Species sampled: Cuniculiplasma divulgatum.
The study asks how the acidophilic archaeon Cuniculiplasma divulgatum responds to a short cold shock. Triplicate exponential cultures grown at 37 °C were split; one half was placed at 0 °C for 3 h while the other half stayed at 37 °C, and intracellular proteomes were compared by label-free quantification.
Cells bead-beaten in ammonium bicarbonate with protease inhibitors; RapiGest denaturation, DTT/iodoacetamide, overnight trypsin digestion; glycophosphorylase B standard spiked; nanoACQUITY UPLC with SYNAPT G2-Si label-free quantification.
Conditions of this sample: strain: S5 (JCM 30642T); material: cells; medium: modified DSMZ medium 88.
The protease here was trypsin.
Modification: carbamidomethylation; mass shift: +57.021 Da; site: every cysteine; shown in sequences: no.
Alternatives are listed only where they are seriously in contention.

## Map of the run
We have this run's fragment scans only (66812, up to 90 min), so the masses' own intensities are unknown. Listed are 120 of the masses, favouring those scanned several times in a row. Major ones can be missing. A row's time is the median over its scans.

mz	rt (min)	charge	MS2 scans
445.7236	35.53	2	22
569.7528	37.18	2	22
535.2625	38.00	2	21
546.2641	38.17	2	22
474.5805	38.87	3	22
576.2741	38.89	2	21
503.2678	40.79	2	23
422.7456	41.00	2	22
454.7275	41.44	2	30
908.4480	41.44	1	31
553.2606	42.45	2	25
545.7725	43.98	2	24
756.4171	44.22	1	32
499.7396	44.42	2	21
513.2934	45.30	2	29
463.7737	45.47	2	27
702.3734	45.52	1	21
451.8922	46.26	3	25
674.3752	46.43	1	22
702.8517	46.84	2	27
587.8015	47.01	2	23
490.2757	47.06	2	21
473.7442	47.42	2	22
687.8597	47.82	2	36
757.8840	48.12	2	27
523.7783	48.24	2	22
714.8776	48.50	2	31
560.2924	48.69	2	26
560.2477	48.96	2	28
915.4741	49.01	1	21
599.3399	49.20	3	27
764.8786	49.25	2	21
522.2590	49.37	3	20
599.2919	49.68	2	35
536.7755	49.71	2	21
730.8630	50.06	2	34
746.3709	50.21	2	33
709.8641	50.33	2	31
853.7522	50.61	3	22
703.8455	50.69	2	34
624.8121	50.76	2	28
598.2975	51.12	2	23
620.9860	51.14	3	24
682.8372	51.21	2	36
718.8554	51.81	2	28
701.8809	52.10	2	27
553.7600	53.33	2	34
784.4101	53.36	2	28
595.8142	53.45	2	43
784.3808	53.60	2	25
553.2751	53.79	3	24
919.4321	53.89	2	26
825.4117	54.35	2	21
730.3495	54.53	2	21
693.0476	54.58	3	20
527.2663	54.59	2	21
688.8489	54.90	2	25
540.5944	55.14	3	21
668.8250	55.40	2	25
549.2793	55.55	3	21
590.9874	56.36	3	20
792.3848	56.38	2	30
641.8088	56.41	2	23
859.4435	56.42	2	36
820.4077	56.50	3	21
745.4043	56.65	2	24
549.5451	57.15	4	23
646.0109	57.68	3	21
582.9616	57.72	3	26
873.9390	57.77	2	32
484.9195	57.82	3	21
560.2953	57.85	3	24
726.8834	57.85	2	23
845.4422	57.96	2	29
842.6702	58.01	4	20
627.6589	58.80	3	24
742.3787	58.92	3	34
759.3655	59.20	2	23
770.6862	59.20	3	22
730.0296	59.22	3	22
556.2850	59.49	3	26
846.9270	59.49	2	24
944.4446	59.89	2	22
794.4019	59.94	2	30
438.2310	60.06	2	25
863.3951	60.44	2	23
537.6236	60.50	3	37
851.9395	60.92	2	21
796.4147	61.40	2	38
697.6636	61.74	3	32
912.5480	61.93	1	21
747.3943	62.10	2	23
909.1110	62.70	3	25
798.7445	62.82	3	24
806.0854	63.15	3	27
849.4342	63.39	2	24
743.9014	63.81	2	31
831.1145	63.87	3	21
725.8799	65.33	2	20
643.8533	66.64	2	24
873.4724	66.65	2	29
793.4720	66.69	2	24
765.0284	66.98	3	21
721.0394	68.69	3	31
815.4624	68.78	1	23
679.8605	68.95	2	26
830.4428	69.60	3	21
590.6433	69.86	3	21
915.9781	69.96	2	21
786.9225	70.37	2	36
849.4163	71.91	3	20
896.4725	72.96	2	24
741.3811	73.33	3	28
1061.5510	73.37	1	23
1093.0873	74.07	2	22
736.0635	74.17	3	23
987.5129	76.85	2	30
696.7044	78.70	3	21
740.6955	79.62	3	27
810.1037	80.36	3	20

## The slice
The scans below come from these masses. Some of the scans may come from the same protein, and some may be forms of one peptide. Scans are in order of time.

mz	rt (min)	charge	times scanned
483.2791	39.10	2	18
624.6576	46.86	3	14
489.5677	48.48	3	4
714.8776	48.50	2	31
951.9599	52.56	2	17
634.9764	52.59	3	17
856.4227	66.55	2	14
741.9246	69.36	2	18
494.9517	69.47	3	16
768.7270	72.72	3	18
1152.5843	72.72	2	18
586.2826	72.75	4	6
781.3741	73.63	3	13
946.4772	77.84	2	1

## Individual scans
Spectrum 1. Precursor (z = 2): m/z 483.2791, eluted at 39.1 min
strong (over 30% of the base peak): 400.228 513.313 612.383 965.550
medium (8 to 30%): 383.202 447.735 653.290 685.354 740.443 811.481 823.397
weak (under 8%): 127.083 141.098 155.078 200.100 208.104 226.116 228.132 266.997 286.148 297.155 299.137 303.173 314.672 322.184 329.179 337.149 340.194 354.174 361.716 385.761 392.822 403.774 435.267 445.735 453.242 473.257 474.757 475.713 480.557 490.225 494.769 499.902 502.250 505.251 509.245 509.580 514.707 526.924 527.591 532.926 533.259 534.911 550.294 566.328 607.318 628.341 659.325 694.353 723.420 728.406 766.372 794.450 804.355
What it could be:
- GPAQVIPAGR (prob. 99%)
Matched peaks: 303.173 y3+, 400.228 y4+, 513.313 y5+, 612.383 y6+, 740.443 y7+, 811.481 y8+, 226.116 b3+, 354.174 b4+, 453.242 b5+, 566.328 b6+, 286.148 y3-NH3+, 383.202 y4-NH3+, 723.420 y7-NH3+, 794.450 y8-NH3+, 337.149 b4-NH3+, 965.550 parent+, 297.155 internal-PAQ

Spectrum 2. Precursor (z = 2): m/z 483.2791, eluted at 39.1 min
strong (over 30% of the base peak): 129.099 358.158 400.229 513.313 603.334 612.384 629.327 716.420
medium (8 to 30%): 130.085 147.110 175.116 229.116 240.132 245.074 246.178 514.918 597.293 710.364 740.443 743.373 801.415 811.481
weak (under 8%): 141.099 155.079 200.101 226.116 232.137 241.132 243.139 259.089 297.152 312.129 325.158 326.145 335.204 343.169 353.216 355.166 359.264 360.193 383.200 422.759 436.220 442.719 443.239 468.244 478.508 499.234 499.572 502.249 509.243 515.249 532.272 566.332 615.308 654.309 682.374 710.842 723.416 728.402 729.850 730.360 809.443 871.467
The same precursor as scan 1 and at about the same time. The peaks in common include scan 1's b3+, b6+, y4+, y5+, y6+, y7+ and y8+.
What it could be:
- GPAQVIPAGR (prob. 99%)
Matched peaks: 175.116 y1+, 232.137 y2+, 400.229 y4+, 513.313 y5+, 612.384 y6+, 740.443 y7+, 811.481 y8+, 155.079 b2+, 226.116 b3+, 566.332 b6+, 383.200 y4-NH3+, 723.416 y7-NH3+, 436.220 b5-NH3+, 716.420 b8-H2O+, 200.101 internal-AQ

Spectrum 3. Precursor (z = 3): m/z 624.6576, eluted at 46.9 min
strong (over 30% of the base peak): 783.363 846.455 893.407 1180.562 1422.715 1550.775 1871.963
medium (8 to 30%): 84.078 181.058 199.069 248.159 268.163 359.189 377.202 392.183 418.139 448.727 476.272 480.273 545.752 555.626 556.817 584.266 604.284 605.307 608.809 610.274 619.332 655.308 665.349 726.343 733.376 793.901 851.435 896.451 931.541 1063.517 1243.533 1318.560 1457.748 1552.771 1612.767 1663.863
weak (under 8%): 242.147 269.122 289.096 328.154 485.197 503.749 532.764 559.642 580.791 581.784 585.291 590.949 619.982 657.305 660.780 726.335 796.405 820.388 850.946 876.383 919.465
What it could be:
- ATIEQLQNAGIDRDTAR (prob. 90%)
Matched peaks: 846.455 y7+, 608.809 y11++, 665.349 y12++, 1457.748 y13+, 793.901 y14++, 268.163 b3-H2O+, 1871.963 parent+

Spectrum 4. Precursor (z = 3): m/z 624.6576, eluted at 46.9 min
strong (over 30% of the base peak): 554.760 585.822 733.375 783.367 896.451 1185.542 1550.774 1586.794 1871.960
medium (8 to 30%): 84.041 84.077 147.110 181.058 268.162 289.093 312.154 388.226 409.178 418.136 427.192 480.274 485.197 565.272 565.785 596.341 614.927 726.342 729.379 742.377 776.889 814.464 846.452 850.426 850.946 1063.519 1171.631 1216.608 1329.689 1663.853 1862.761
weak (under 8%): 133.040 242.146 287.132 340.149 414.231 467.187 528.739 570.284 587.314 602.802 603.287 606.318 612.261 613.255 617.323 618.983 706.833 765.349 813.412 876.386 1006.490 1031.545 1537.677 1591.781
What it could be:
- ATIEQLQNAGIDRDTAR (prob. 90%)
Matched peaks: 846.452 y7+, 1216.608 y11+, 1329.689 y12+, 729.379 y13++, 1586.794 y14+, 618.983 parent-NH3+++, 1871.960 parent+

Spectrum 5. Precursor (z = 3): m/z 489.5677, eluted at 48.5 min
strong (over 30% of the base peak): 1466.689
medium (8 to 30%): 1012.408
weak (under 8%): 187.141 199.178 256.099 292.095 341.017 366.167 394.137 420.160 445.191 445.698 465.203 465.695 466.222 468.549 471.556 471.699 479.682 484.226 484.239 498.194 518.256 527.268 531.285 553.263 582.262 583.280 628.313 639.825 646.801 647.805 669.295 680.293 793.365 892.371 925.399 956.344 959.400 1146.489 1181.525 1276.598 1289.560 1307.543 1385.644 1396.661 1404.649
What it could be:
- ATIEQLQNAGIDR and a calcium ion in place of two protons (+37.947 Da), position not fixed by the fragments (prob. 40%)
Matched peaks: 531.285 y5+, 1181.525 y10+, 647.805 y11++, 628.313 y6-NH3+, 582.262 y10-H2O++, 1276.598 y11-H2O+, 1466.689 parent+

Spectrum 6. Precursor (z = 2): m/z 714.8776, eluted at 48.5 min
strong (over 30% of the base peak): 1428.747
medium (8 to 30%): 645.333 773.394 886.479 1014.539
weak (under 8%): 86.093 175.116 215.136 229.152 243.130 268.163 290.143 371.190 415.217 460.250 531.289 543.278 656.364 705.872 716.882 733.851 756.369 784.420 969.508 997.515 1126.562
What it could be:
- ATIEQLQNAGIDR (prob. 99%)
Matched peaks: 175.116 y1+, 290.143 y2+, 460.250 y4+, 531.289 y5+, 645.333 y6+, 773.394 y7+, 886.479 y8+, 1014.539 y9+, 415.217 b4+, 543.278 b5+, 656.364 b6+, 784.420 b7+, 969.508 b9+, 756.369 y7-NH3+, 997.515 y9-NH3+, 1126.562 y10-NH3+, 268.163 b3-H2O+, 705.872 parent-H2O++, 1428.747 parent+, 371.190 internal-IEQ

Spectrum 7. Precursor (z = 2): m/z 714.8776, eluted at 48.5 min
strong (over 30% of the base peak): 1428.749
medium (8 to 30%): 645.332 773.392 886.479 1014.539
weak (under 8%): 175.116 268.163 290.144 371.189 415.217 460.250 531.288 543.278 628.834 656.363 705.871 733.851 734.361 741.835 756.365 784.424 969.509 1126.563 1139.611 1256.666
Same precursor as scan 6 and at about the same time. Recurring here: scan 6's y1+, y2+, y4+, y5+, y6+, y7+, y8+ and y9+.
What it could be:
- ATIEQLQNAGIDR (prob. 99%)
Matched peaks: 175.116 y1+, 290.144 y2+, 460.250 y4+, 531.288 y5+, 645.332 y6+, 773.392 y7+, 886.479 y8+, 1014.539 y9+, 1256.666 y11+, 628.834 y11++, 415.217 b4+, 543.278 b5+, 656.363 b6+, 784.424 b7+, 969.509 b9+, 1139.611 b11+, 756.365 y7-NH3+, 1126.563 y10-NH3+, 268.163 b3-H2O+, 705.871 parent-H2O++, 1428.749 parent+

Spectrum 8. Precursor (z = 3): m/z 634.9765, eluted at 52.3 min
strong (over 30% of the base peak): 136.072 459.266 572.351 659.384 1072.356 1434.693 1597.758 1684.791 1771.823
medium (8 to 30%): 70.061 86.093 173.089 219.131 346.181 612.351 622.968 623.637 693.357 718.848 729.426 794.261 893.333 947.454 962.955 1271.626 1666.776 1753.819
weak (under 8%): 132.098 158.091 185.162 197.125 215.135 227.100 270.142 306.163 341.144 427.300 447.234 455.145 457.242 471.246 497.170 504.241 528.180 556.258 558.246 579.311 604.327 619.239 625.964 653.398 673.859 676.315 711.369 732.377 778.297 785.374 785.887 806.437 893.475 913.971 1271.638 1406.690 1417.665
What it could be:
- KGLKPEPYNEDYYSSL (prob. 90%)
Matched peaks: 219.131 y2+, 306.163 y3+, 427.300 b4+, 653.398 b6+, 1271.626 b11+, 1434.693 b12+, 1597.758 b13+, 1684.791 b14+, 1771.823 b15+, 1417.665 b12-NH3+, 1666.776 b14-H2O+, 1753.819 b15-H2O+, 1406.690 a12+, 619.239 internal-PYNED

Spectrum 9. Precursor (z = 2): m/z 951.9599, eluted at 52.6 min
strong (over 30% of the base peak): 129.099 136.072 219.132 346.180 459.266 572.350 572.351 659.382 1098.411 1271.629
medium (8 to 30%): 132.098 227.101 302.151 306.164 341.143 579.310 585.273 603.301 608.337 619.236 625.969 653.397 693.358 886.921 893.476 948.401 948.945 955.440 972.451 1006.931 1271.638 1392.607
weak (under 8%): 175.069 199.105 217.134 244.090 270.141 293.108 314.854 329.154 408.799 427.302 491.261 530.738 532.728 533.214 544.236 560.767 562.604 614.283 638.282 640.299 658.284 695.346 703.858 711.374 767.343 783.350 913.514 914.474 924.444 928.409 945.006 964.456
Same neutral mass as scan 8, at another charge and at about the same time. Recurring here: that scan's b4+, b6+, b11+, y2+ and y3+.
What it could be:
- KGLKPEPYNEDYYSSL (prob. 90%)
Matched peaks: 219.132 y2+, 306.164 y3+, 427.302 b4+, 653.397 b6+, 913.514 b8+, 1271.629 b11+, 614.283 y5-H2O+

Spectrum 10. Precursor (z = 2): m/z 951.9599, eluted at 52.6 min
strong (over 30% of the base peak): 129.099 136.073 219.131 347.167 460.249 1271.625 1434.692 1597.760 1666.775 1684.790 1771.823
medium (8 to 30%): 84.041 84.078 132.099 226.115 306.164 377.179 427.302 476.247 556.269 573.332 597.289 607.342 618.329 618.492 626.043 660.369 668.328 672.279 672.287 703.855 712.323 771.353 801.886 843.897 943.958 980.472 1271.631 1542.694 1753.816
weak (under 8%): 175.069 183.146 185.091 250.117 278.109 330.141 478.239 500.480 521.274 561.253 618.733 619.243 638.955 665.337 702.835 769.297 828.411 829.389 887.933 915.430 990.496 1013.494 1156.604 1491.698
The same precursor as scan 9 and at about the same time. Shared peaks include that scan's b4+, b11+, y2+ and y3+.
What it could be:
- KGLKPEPYNEDYYSSL (prob. 90%)
Matched peaks: 219.131 y2+, 306.164 y3+, 427.302 b4+, 1156.604 b10+, 1271.625 b11+, 1434.692 b12+, 1597.760 b13+, 1684.790 b14+, 1771.823 b15+, 1666.775 b14-H2O+, 1753.816 b15-H2O+, 136.073 Y immonium

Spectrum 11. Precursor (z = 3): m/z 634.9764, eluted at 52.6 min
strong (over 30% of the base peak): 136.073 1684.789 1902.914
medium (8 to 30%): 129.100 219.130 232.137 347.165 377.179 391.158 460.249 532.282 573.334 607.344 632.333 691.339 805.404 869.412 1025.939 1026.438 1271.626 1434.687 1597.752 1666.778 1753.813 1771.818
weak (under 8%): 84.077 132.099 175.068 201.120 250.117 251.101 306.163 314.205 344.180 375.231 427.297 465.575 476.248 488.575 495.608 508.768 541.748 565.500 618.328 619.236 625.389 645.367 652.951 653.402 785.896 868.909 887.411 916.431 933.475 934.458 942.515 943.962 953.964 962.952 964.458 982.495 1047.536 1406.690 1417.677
The same precursor as scan 8 and at about the same time. The peaks in common include scan 8's b6+, b11+, b12+, b13+, b14+, b15+, y2+ and y3+.
What it could be:
- KGLKPEPYNEDYYSSL (prob. 90%)
Matched peaks: 219.130 y2+, 306.163 y3+, 427.297 b4+, 653.402 b6+, 1271.626 b11+, 1434.687 b12+, 1597.752 b13+, 1684.789 b14+, 1771.818 b15+, 201.120 y2-H2O+, 1417.677 b12-NH3+, 1666.778 b14-H2O+, 1753.813 b15-H2O+, 1406.690 a12+, 1902.914 parent+, 619.236 internal-PYNED, 136.073 Y immonium

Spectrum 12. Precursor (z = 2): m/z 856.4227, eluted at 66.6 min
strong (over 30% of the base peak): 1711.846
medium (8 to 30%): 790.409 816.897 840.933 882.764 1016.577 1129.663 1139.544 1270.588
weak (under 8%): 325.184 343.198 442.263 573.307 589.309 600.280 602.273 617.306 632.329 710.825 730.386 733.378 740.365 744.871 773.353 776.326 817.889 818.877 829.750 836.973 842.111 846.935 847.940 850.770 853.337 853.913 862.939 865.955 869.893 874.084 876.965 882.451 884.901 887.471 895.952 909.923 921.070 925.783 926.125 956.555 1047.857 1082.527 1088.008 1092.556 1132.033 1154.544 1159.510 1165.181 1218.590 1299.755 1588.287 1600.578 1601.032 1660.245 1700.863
What it could be:
- GITAVMGENVMFDVTK (prob. 90%)
Matched peaks: 740.365 y6+, 1082.527 y9+, 1139.544 y10+, 1270.588 y11+, 343.198 b4+, 442.263 b5+, 573.307 b6+, 325.184 b4-H2O+, 1711.846 parent+

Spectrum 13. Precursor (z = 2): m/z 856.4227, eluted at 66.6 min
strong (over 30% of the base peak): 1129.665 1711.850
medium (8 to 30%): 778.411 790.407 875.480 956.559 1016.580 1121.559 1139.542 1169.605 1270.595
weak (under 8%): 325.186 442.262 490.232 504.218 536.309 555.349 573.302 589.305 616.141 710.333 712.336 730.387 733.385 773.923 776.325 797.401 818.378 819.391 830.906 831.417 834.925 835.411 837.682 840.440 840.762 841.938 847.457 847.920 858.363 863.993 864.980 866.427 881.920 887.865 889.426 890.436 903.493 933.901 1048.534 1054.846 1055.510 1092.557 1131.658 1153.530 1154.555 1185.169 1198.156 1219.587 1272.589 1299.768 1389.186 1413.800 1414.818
The same precursor as scan 12 and at about the same time. The peaks in common include scan 12's b5+, b6+, y10+ and y11+.
What it could be:
- GITAVMGENVMFDVTK (prob. 60%)
Matched peaks: 1139.542 y10+, 1270.595 y11+, 442.262 b5+, 573.302 b6+, 712.336 y13-NH3++, 819.391 y15-NH3++, 325.186 b4-H2O+, 847.920 parent-NH3++, 1711.850 parent+

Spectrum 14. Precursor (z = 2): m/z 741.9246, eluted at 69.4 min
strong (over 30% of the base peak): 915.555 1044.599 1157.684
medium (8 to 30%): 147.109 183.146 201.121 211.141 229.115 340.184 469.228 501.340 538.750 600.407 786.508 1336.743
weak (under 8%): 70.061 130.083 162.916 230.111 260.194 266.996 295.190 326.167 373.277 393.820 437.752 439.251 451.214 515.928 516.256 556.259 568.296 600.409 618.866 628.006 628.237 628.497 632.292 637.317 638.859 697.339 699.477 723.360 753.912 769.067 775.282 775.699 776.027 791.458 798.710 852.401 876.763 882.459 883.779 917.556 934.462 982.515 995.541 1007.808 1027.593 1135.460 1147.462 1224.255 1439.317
What it could be:
- VEPLEESVVQLIK (prob. 99%)
Matched peaks: 260.194 y2+, 373.277 y3+, 501.340 y4+, 600.407 y5+, 699.477 y6+, 786.508 y7+, 915.555 y8+, 1044.599 y9+, 1157.684 y10+, 229.115 b2+, 326.167 b3+, 439.251 b4+, 568.296 b5+, 697.339 b6+, 982.515 b9+, 1336.743 b12+, 618.866 y11-H2O++, 201.121 a2+, 340.184 internal-EPL, 469.228 internal-EPLE, 556.259 internal-PLEES

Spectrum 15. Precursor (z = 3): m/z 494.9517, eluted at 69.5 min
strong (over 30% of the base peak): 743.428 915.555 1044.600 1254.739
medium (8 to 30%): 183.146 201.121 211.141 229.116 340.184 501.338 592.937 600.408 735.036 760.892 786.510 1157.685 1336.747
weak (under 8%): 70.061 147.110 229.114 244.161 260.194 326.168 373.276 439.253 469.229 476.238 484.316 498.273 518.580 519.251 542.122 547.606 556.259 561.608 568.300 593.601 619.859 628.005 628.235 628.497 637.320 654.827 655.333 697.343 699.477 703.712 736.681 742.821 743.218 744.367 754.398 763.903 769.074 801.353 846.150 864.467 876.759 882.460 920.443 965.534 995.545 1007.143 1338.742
Same neutral mass as scan 14, at another charge and at about the same time. Recurring here: that scan's y3+, y4+, y5+, y6+, y7+, y8+, y9+ and y10+.
What it could be:
- VEPLEESVVQLIK (prob. 99%)
Matched peaks: 260.194 y2+, 373.276 y3+, 501.338 y4+, 600.408 y5+, 699.477 y6+, 786.510 y7+, 915.555 y8+, 1044.600 y9+, 1157.685 y10+, 1254.739 y11+, 229.116 b2+, 326.168 b3+, 439.253 b4+, 568.300 b5+, 697.343 b6+, 1336.747 b12+, 484.316 y4-NH3+, 201.121 a2+, 469.229 internal-EPLE, 556.259 internal-PLEES, 655.333 internal-PLEESV

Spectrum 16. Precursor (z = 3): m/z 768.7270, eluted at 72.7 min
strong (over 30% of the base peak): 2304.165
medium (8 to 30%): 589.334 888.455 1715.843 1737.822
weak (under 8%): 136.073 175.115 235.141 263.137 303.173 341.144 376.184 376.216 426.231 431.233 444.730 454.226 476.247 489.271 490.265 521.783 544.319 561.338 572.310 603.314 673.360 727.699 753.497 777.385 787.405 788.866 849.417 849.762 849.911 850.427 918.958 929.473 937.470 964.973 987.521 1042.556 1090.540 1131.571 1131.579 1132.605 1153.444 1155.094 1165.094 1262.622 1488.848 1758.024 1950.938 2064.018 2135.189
What it could be:
- VYINVPQDIMGSVTNEIQQR (prob. 99%)
Matched peaks: 303.173 y2+, 431.233 y3+, 544.319 y4+, 673.360 y5+, 787.405 y6+, 888.455 y7+, 444.730 y7++, 987.521 y8+, 1131.579 y10+, 1262.622 y11+, 1715.843 y15+, 964.973 y17++, 263.137 b2+, 376.216 b3+, 490.265 b4+, 589.334 b5+, 929.473 b8+, 1042.556 b9+, 849.417 y15-H2O++, 849.911 y15-NH3++, 572.310 b5-NH3+, 235.141 a2+, 561.338 a5+, 2304.165 parent+, 341.144 internal-PQD, 454.226 internal-PQDI, 136.073 Y immonium

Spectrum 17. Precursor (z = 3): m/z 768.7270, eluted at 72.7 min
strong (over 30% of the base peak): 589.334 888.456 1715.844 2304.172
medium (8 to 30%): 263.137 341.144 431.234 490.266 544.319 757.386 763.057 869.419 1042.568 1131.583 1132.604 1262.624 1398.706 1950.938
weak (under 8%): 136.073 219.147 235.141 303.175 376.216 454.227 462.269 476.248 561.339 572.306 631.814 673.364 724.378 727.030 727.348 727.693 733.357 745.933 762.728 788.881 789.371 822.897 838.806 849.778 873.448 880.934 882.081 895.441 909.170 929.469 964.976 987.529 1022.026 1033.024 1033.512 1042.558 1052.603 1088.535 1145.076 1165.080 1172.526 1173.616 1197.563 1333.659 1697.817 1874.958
Same precursor as scan 16 and at about the same time. The peaks in common include scan 16's y4+, y5+, y7+, y8+, y10+, y11+, y15+ and y17++.
What it could be:
- VYINVPQDIMGSVTNEIQQR (prob. 99%)
Matched peaks: 303.175 y2+, 431.234 y3+, 544.319 y4+, 673.364 y5+, 888.456 y7+, 987.529 y8+, 1131.583 y10+, 1262.624 y11+, 631.814 y11++, 1715.844 y15+, 964.976 y17++, 263.137 b2+, 376.216 b3+, 490.266 b4+, 589.334 b5+, 929.469 b8+, 1042.558 b9+, 1173.616 b10+, 1697.817 y15-H2O+, 572.306 b5-NH3+, 1398.706 b13-H2O+, 235.141 a2+, 462.269 a4+, 561.339 a5+, 762.728 parent-H2O+++, 763.057 parent-NH3+++, 2304.172 parent+, 341.144 internal-PQD, 454.227 internal-PQDI, 136.073 Y immonium

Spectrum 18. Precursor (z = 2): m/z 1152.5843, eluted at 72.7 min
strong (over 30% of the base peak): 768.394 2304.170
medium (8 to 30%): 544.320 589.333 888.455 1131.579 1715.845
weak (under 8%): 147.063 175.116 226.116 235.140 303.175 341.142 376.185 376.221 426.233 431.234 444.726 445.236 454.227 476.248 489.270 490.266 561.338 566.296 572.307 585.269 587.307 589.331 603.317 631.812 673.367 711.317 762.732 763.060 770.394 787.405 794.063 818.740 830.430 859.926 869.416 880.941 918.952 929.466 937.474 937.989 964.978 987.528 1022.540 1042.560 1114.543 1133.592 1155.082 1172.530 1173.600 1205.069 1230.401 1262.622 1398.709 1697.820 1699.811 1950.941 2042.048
Same neutral mass as scan 16, at another charge and at about the same time. The peaks in common include that scan's y5+, y6+, y7+, y8+, y10+, y11+, y15+ and y17++.
What it could be:
- VYINVPQDIMGSVTNEIQQR (prob. 99%)
Matched peaks: 175.116 y1+, 303.175 y2+, 431.234 y3+, 544.320 y4+, 673.367 y5+, 787.405 y6+, 888.455 y7+, 987.528 y8+, 1131.579 y10+, 566.296 y10++, 1262.622 y11+, 631.812 y11++, 1715.845 y15+, 964.978 y17++, 2042.048 y18+, 376.221 b3+, 490.266 b4+, 589.333 b5+, 929.466 b8+, 1042.560 b9+, 1173.600 b10+, 770.394 y6-NH3+, 1114.543 y10-NH3+, 1697.820 y15-H2O+, 572.307 b5-NH3+, 1398.709 b13-H2O+, 235.140 a2+, 561.338 a5+, 2304.170 parent+, 454.227 internal-PQDI, 585.269 internal-PQDIM

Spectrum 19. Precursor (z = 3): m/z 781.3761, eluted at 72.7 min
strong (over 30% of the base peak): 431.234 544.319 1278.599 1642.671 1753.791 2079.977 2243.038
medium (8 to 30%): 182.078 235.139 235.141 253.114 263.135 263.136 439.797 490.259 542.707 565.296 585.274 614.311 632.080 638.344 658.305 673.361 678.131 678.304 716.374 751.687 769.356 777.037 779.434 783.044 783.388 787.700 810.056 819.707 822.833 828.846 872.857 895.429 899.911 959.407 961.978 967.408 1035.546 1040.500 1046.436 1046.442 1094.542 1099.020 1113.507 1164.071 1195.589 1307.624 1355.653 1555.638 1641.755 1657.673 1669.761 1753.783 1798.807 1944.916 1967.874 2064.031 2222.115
What it could be:
- VYINVPQDIMGSVTNEIQQR with a calcium ion in place of two protons (+37.947 Da); the site is not settled (prob. 40%)
Matched peaks: 431.234 y3+, 544.319 y4+, 673.361 y5+, 1753.783 y15+, 2079.977 y18+, 1040.500 y18++, 2243.038 y19+, 263.136 b2+, 490.259 b4+, 967.408 b8+, 1669.761 b15+, 1798.807 b16+, 1113.507 y19-NH3++, 235.141 a2+, 1641.755 a15+

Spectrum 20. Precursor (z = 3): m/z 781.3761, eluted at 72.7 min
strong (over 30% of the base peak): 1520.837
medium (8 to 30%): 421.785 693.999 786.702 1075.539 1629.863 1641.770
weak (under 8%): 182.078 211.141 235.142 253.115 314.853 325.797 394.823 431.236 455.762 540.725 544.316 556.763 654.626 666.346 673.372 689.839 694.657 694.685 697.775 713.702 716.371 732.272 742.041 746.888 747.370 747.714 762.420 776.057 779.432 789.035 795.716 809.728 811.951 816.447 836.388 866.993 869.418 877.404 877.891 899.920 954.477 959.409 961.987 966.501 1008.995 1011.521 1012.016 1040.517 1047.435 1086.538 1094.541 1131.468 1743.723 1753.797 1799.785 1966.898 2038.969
What it could be:
- VYINVPQDIMGSVTNEIQQR and a potassium ion in place of a proton (+37.956 Da), position not fixed by the fragments (prob. 35%)
Matched peaks: 431.236 y3+, 544.316 y4+, 673.372 y5+, 1753.797 y15+, 877.404 y15++, 1966.898 y17+, 1040.517 y18++, 693.999 y18+++, 235.142 a2+

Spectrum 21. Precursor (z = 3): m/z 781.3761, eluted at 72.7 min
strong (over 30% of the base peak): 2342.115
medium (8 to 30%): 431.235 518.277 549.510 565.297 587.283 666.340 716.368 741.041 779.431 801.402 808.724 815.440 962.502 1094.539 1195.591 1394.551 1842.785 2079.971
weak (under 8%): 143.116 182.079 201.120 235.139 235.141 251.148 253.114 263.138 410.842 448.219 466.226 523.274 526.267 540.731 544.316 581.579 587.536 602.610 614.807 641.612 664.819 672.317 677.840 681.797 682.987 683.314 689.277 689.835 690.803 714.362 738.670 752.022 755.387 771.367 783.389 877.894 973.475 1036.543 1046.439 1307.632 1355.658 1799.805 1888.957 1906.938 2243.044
What it could be: unassigned

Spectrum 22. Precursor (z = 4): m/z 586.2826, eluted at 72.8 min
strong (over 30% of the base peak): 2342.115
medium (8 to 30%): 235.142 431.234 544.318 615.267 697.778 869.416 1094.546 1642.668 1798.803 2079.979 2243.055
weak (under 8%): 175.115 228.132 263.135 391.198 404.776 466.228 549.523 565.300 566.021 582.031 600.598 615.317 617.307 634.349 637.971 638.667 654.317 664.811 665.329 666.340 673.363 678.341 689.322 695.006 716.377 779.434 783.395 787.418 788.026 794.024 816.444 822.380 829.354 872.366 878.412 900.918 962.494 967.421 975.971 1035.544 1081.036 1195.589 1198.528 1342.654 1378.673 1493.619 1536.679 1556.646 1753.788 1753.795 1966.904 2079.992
What it could be:
- VYINVPQDIMGSVTNEIQQR, carrying a calcium ion in place of two protons (+37.947 Da) at an undetermined site (prob. 40%)
Matched peaks: 431.234 y3+, 544.318 y4+, 673.363 y5+, 787.418 y6+, 1753.788 y15+, 1966.904 y17+, 2079.979 y18+, 2243.055 y19+, 263.135 b2+, 967.421 b8+, 1798.803 b16+, 235.142 a2+, 582.031 parent-NH3++++, 2342.115 parent+, 391.198 internal-YIN

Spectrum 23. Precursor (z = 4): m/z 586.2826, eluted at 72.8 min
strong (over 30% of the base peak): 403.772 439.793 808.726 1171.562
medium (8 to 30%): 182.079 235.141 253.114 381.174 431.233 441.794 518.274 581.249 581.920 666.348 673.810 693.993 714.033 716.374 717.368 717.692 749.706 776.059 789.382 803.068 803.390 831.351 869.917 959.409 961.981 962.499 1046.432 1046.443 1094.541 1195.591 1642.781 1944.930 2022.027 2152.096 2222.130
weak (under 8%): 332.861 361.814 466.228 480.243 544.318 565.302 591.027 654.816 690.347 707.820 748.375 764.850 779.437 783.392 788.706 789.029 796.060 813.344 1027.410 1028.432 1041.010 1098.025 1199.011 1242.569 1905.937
What it could be:
- VYINVPQDIMGSVTNEIQQR + a potassium ion in place of a proton (+37.956 Da) (site open) (prob. 35%)
Matched peaks: 431.233 y3+, 544.318 y4+, 764.850 y13++, 235.141 a2+, 1171.562 parent++

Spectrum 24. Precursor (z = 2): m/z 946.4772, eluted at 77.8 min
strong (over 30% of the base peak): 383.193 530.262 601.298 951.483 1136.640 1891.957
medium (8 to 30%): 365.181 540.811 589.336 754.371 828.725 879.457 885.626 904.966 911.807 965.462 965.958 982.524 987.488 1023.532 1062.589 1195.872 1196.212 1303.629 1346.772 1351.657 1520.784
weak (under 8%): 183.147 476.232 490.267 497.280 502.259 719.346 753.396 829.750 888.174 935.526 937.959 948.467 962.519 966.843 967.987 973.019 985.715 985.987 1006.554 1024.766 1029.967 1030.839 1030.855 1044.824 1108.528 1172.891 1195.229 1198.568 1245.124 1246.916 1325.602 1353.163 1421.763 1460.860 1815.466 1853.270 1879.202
Against scan 18, this peptide measures about 412.21 Da lighter. Recurring here: scan 18's b4+ and b5+. Moved by the same mass: that scan's y7+ to 476.232 (y4+ here), y15+ to 1303.629 (y12+ here).
What it could be:
- VYINVPQDIMGSVTNEI (prob. 65%)
Matched peaks: 476.232 y4+, 719.346 y7+, 1303.629 y12+, 490.267 b4+, 589.336 b5+, 937.959 parent-NH3++, 1891.957 parent+

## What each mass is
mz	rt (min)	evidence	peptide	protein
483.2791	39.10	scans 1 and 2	GPAQVIPAGR	fusA
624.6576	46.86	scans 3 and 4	ATIEQLQNAGIDRDTAR	fusA
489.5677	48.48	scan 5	ATIEQLQNAGIDR and a calcium ion in place of two protons (+37.947 Da), position not fixed by the fragments (only a guess)	fusA, if the peptide is right
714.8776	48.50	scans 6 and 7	ATIEQLQNAGIDR	fusA
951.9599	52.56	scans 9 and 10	KGLKPEPYNEDYYSSL	fusA
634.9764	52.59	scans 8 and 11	KGLKPEPYNEDYYSSL	fusA
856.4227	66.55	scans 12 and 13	GITAVMGENVMFDVTK	fusA
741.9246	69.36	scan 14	VEPLEESVVQLIK	fusA
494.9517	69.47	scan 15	VEPLEESVVQLIK	fusA
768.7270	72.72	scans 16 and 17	VYINVPQDIMGSVTNEIQQR	fusA
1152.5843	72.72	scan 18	VYINVPQDIMGSVTNEIQQR	fusA
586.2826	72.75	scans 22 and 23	VYINVPQDIMGSVTNEIQQR with a calcium ion in place of two protons (+37.947 Da) (unlocalised) (only a guess)	fusA, if the peptide is right
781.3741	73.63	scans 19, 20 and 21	VYINVPQDIMGSVTNEIQQR, carrying a calcium ion in place of two protons (+37.947 Da) at an undetermined site (only a guess)	fusA, if the peptide is right
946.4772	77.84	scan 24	VYINVPQDIMGSVTNEI (uncertain)	fusA, if the peptide is right

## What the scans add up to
- Scans 1, 2, 3, 4, 6, 7, 8, 9, 10, 11, 12, 14, 15, 16, 17 and 18: 7 peptides of Elongation factor 2 (fusA, A0A1N5VJN9). These scans cover residues 492-504, 519-551, 601-610, 631-650 and 718-733 of its 733 residues. Scans 5, 13, 19, 20, 22, 23 and 24 may belong here too.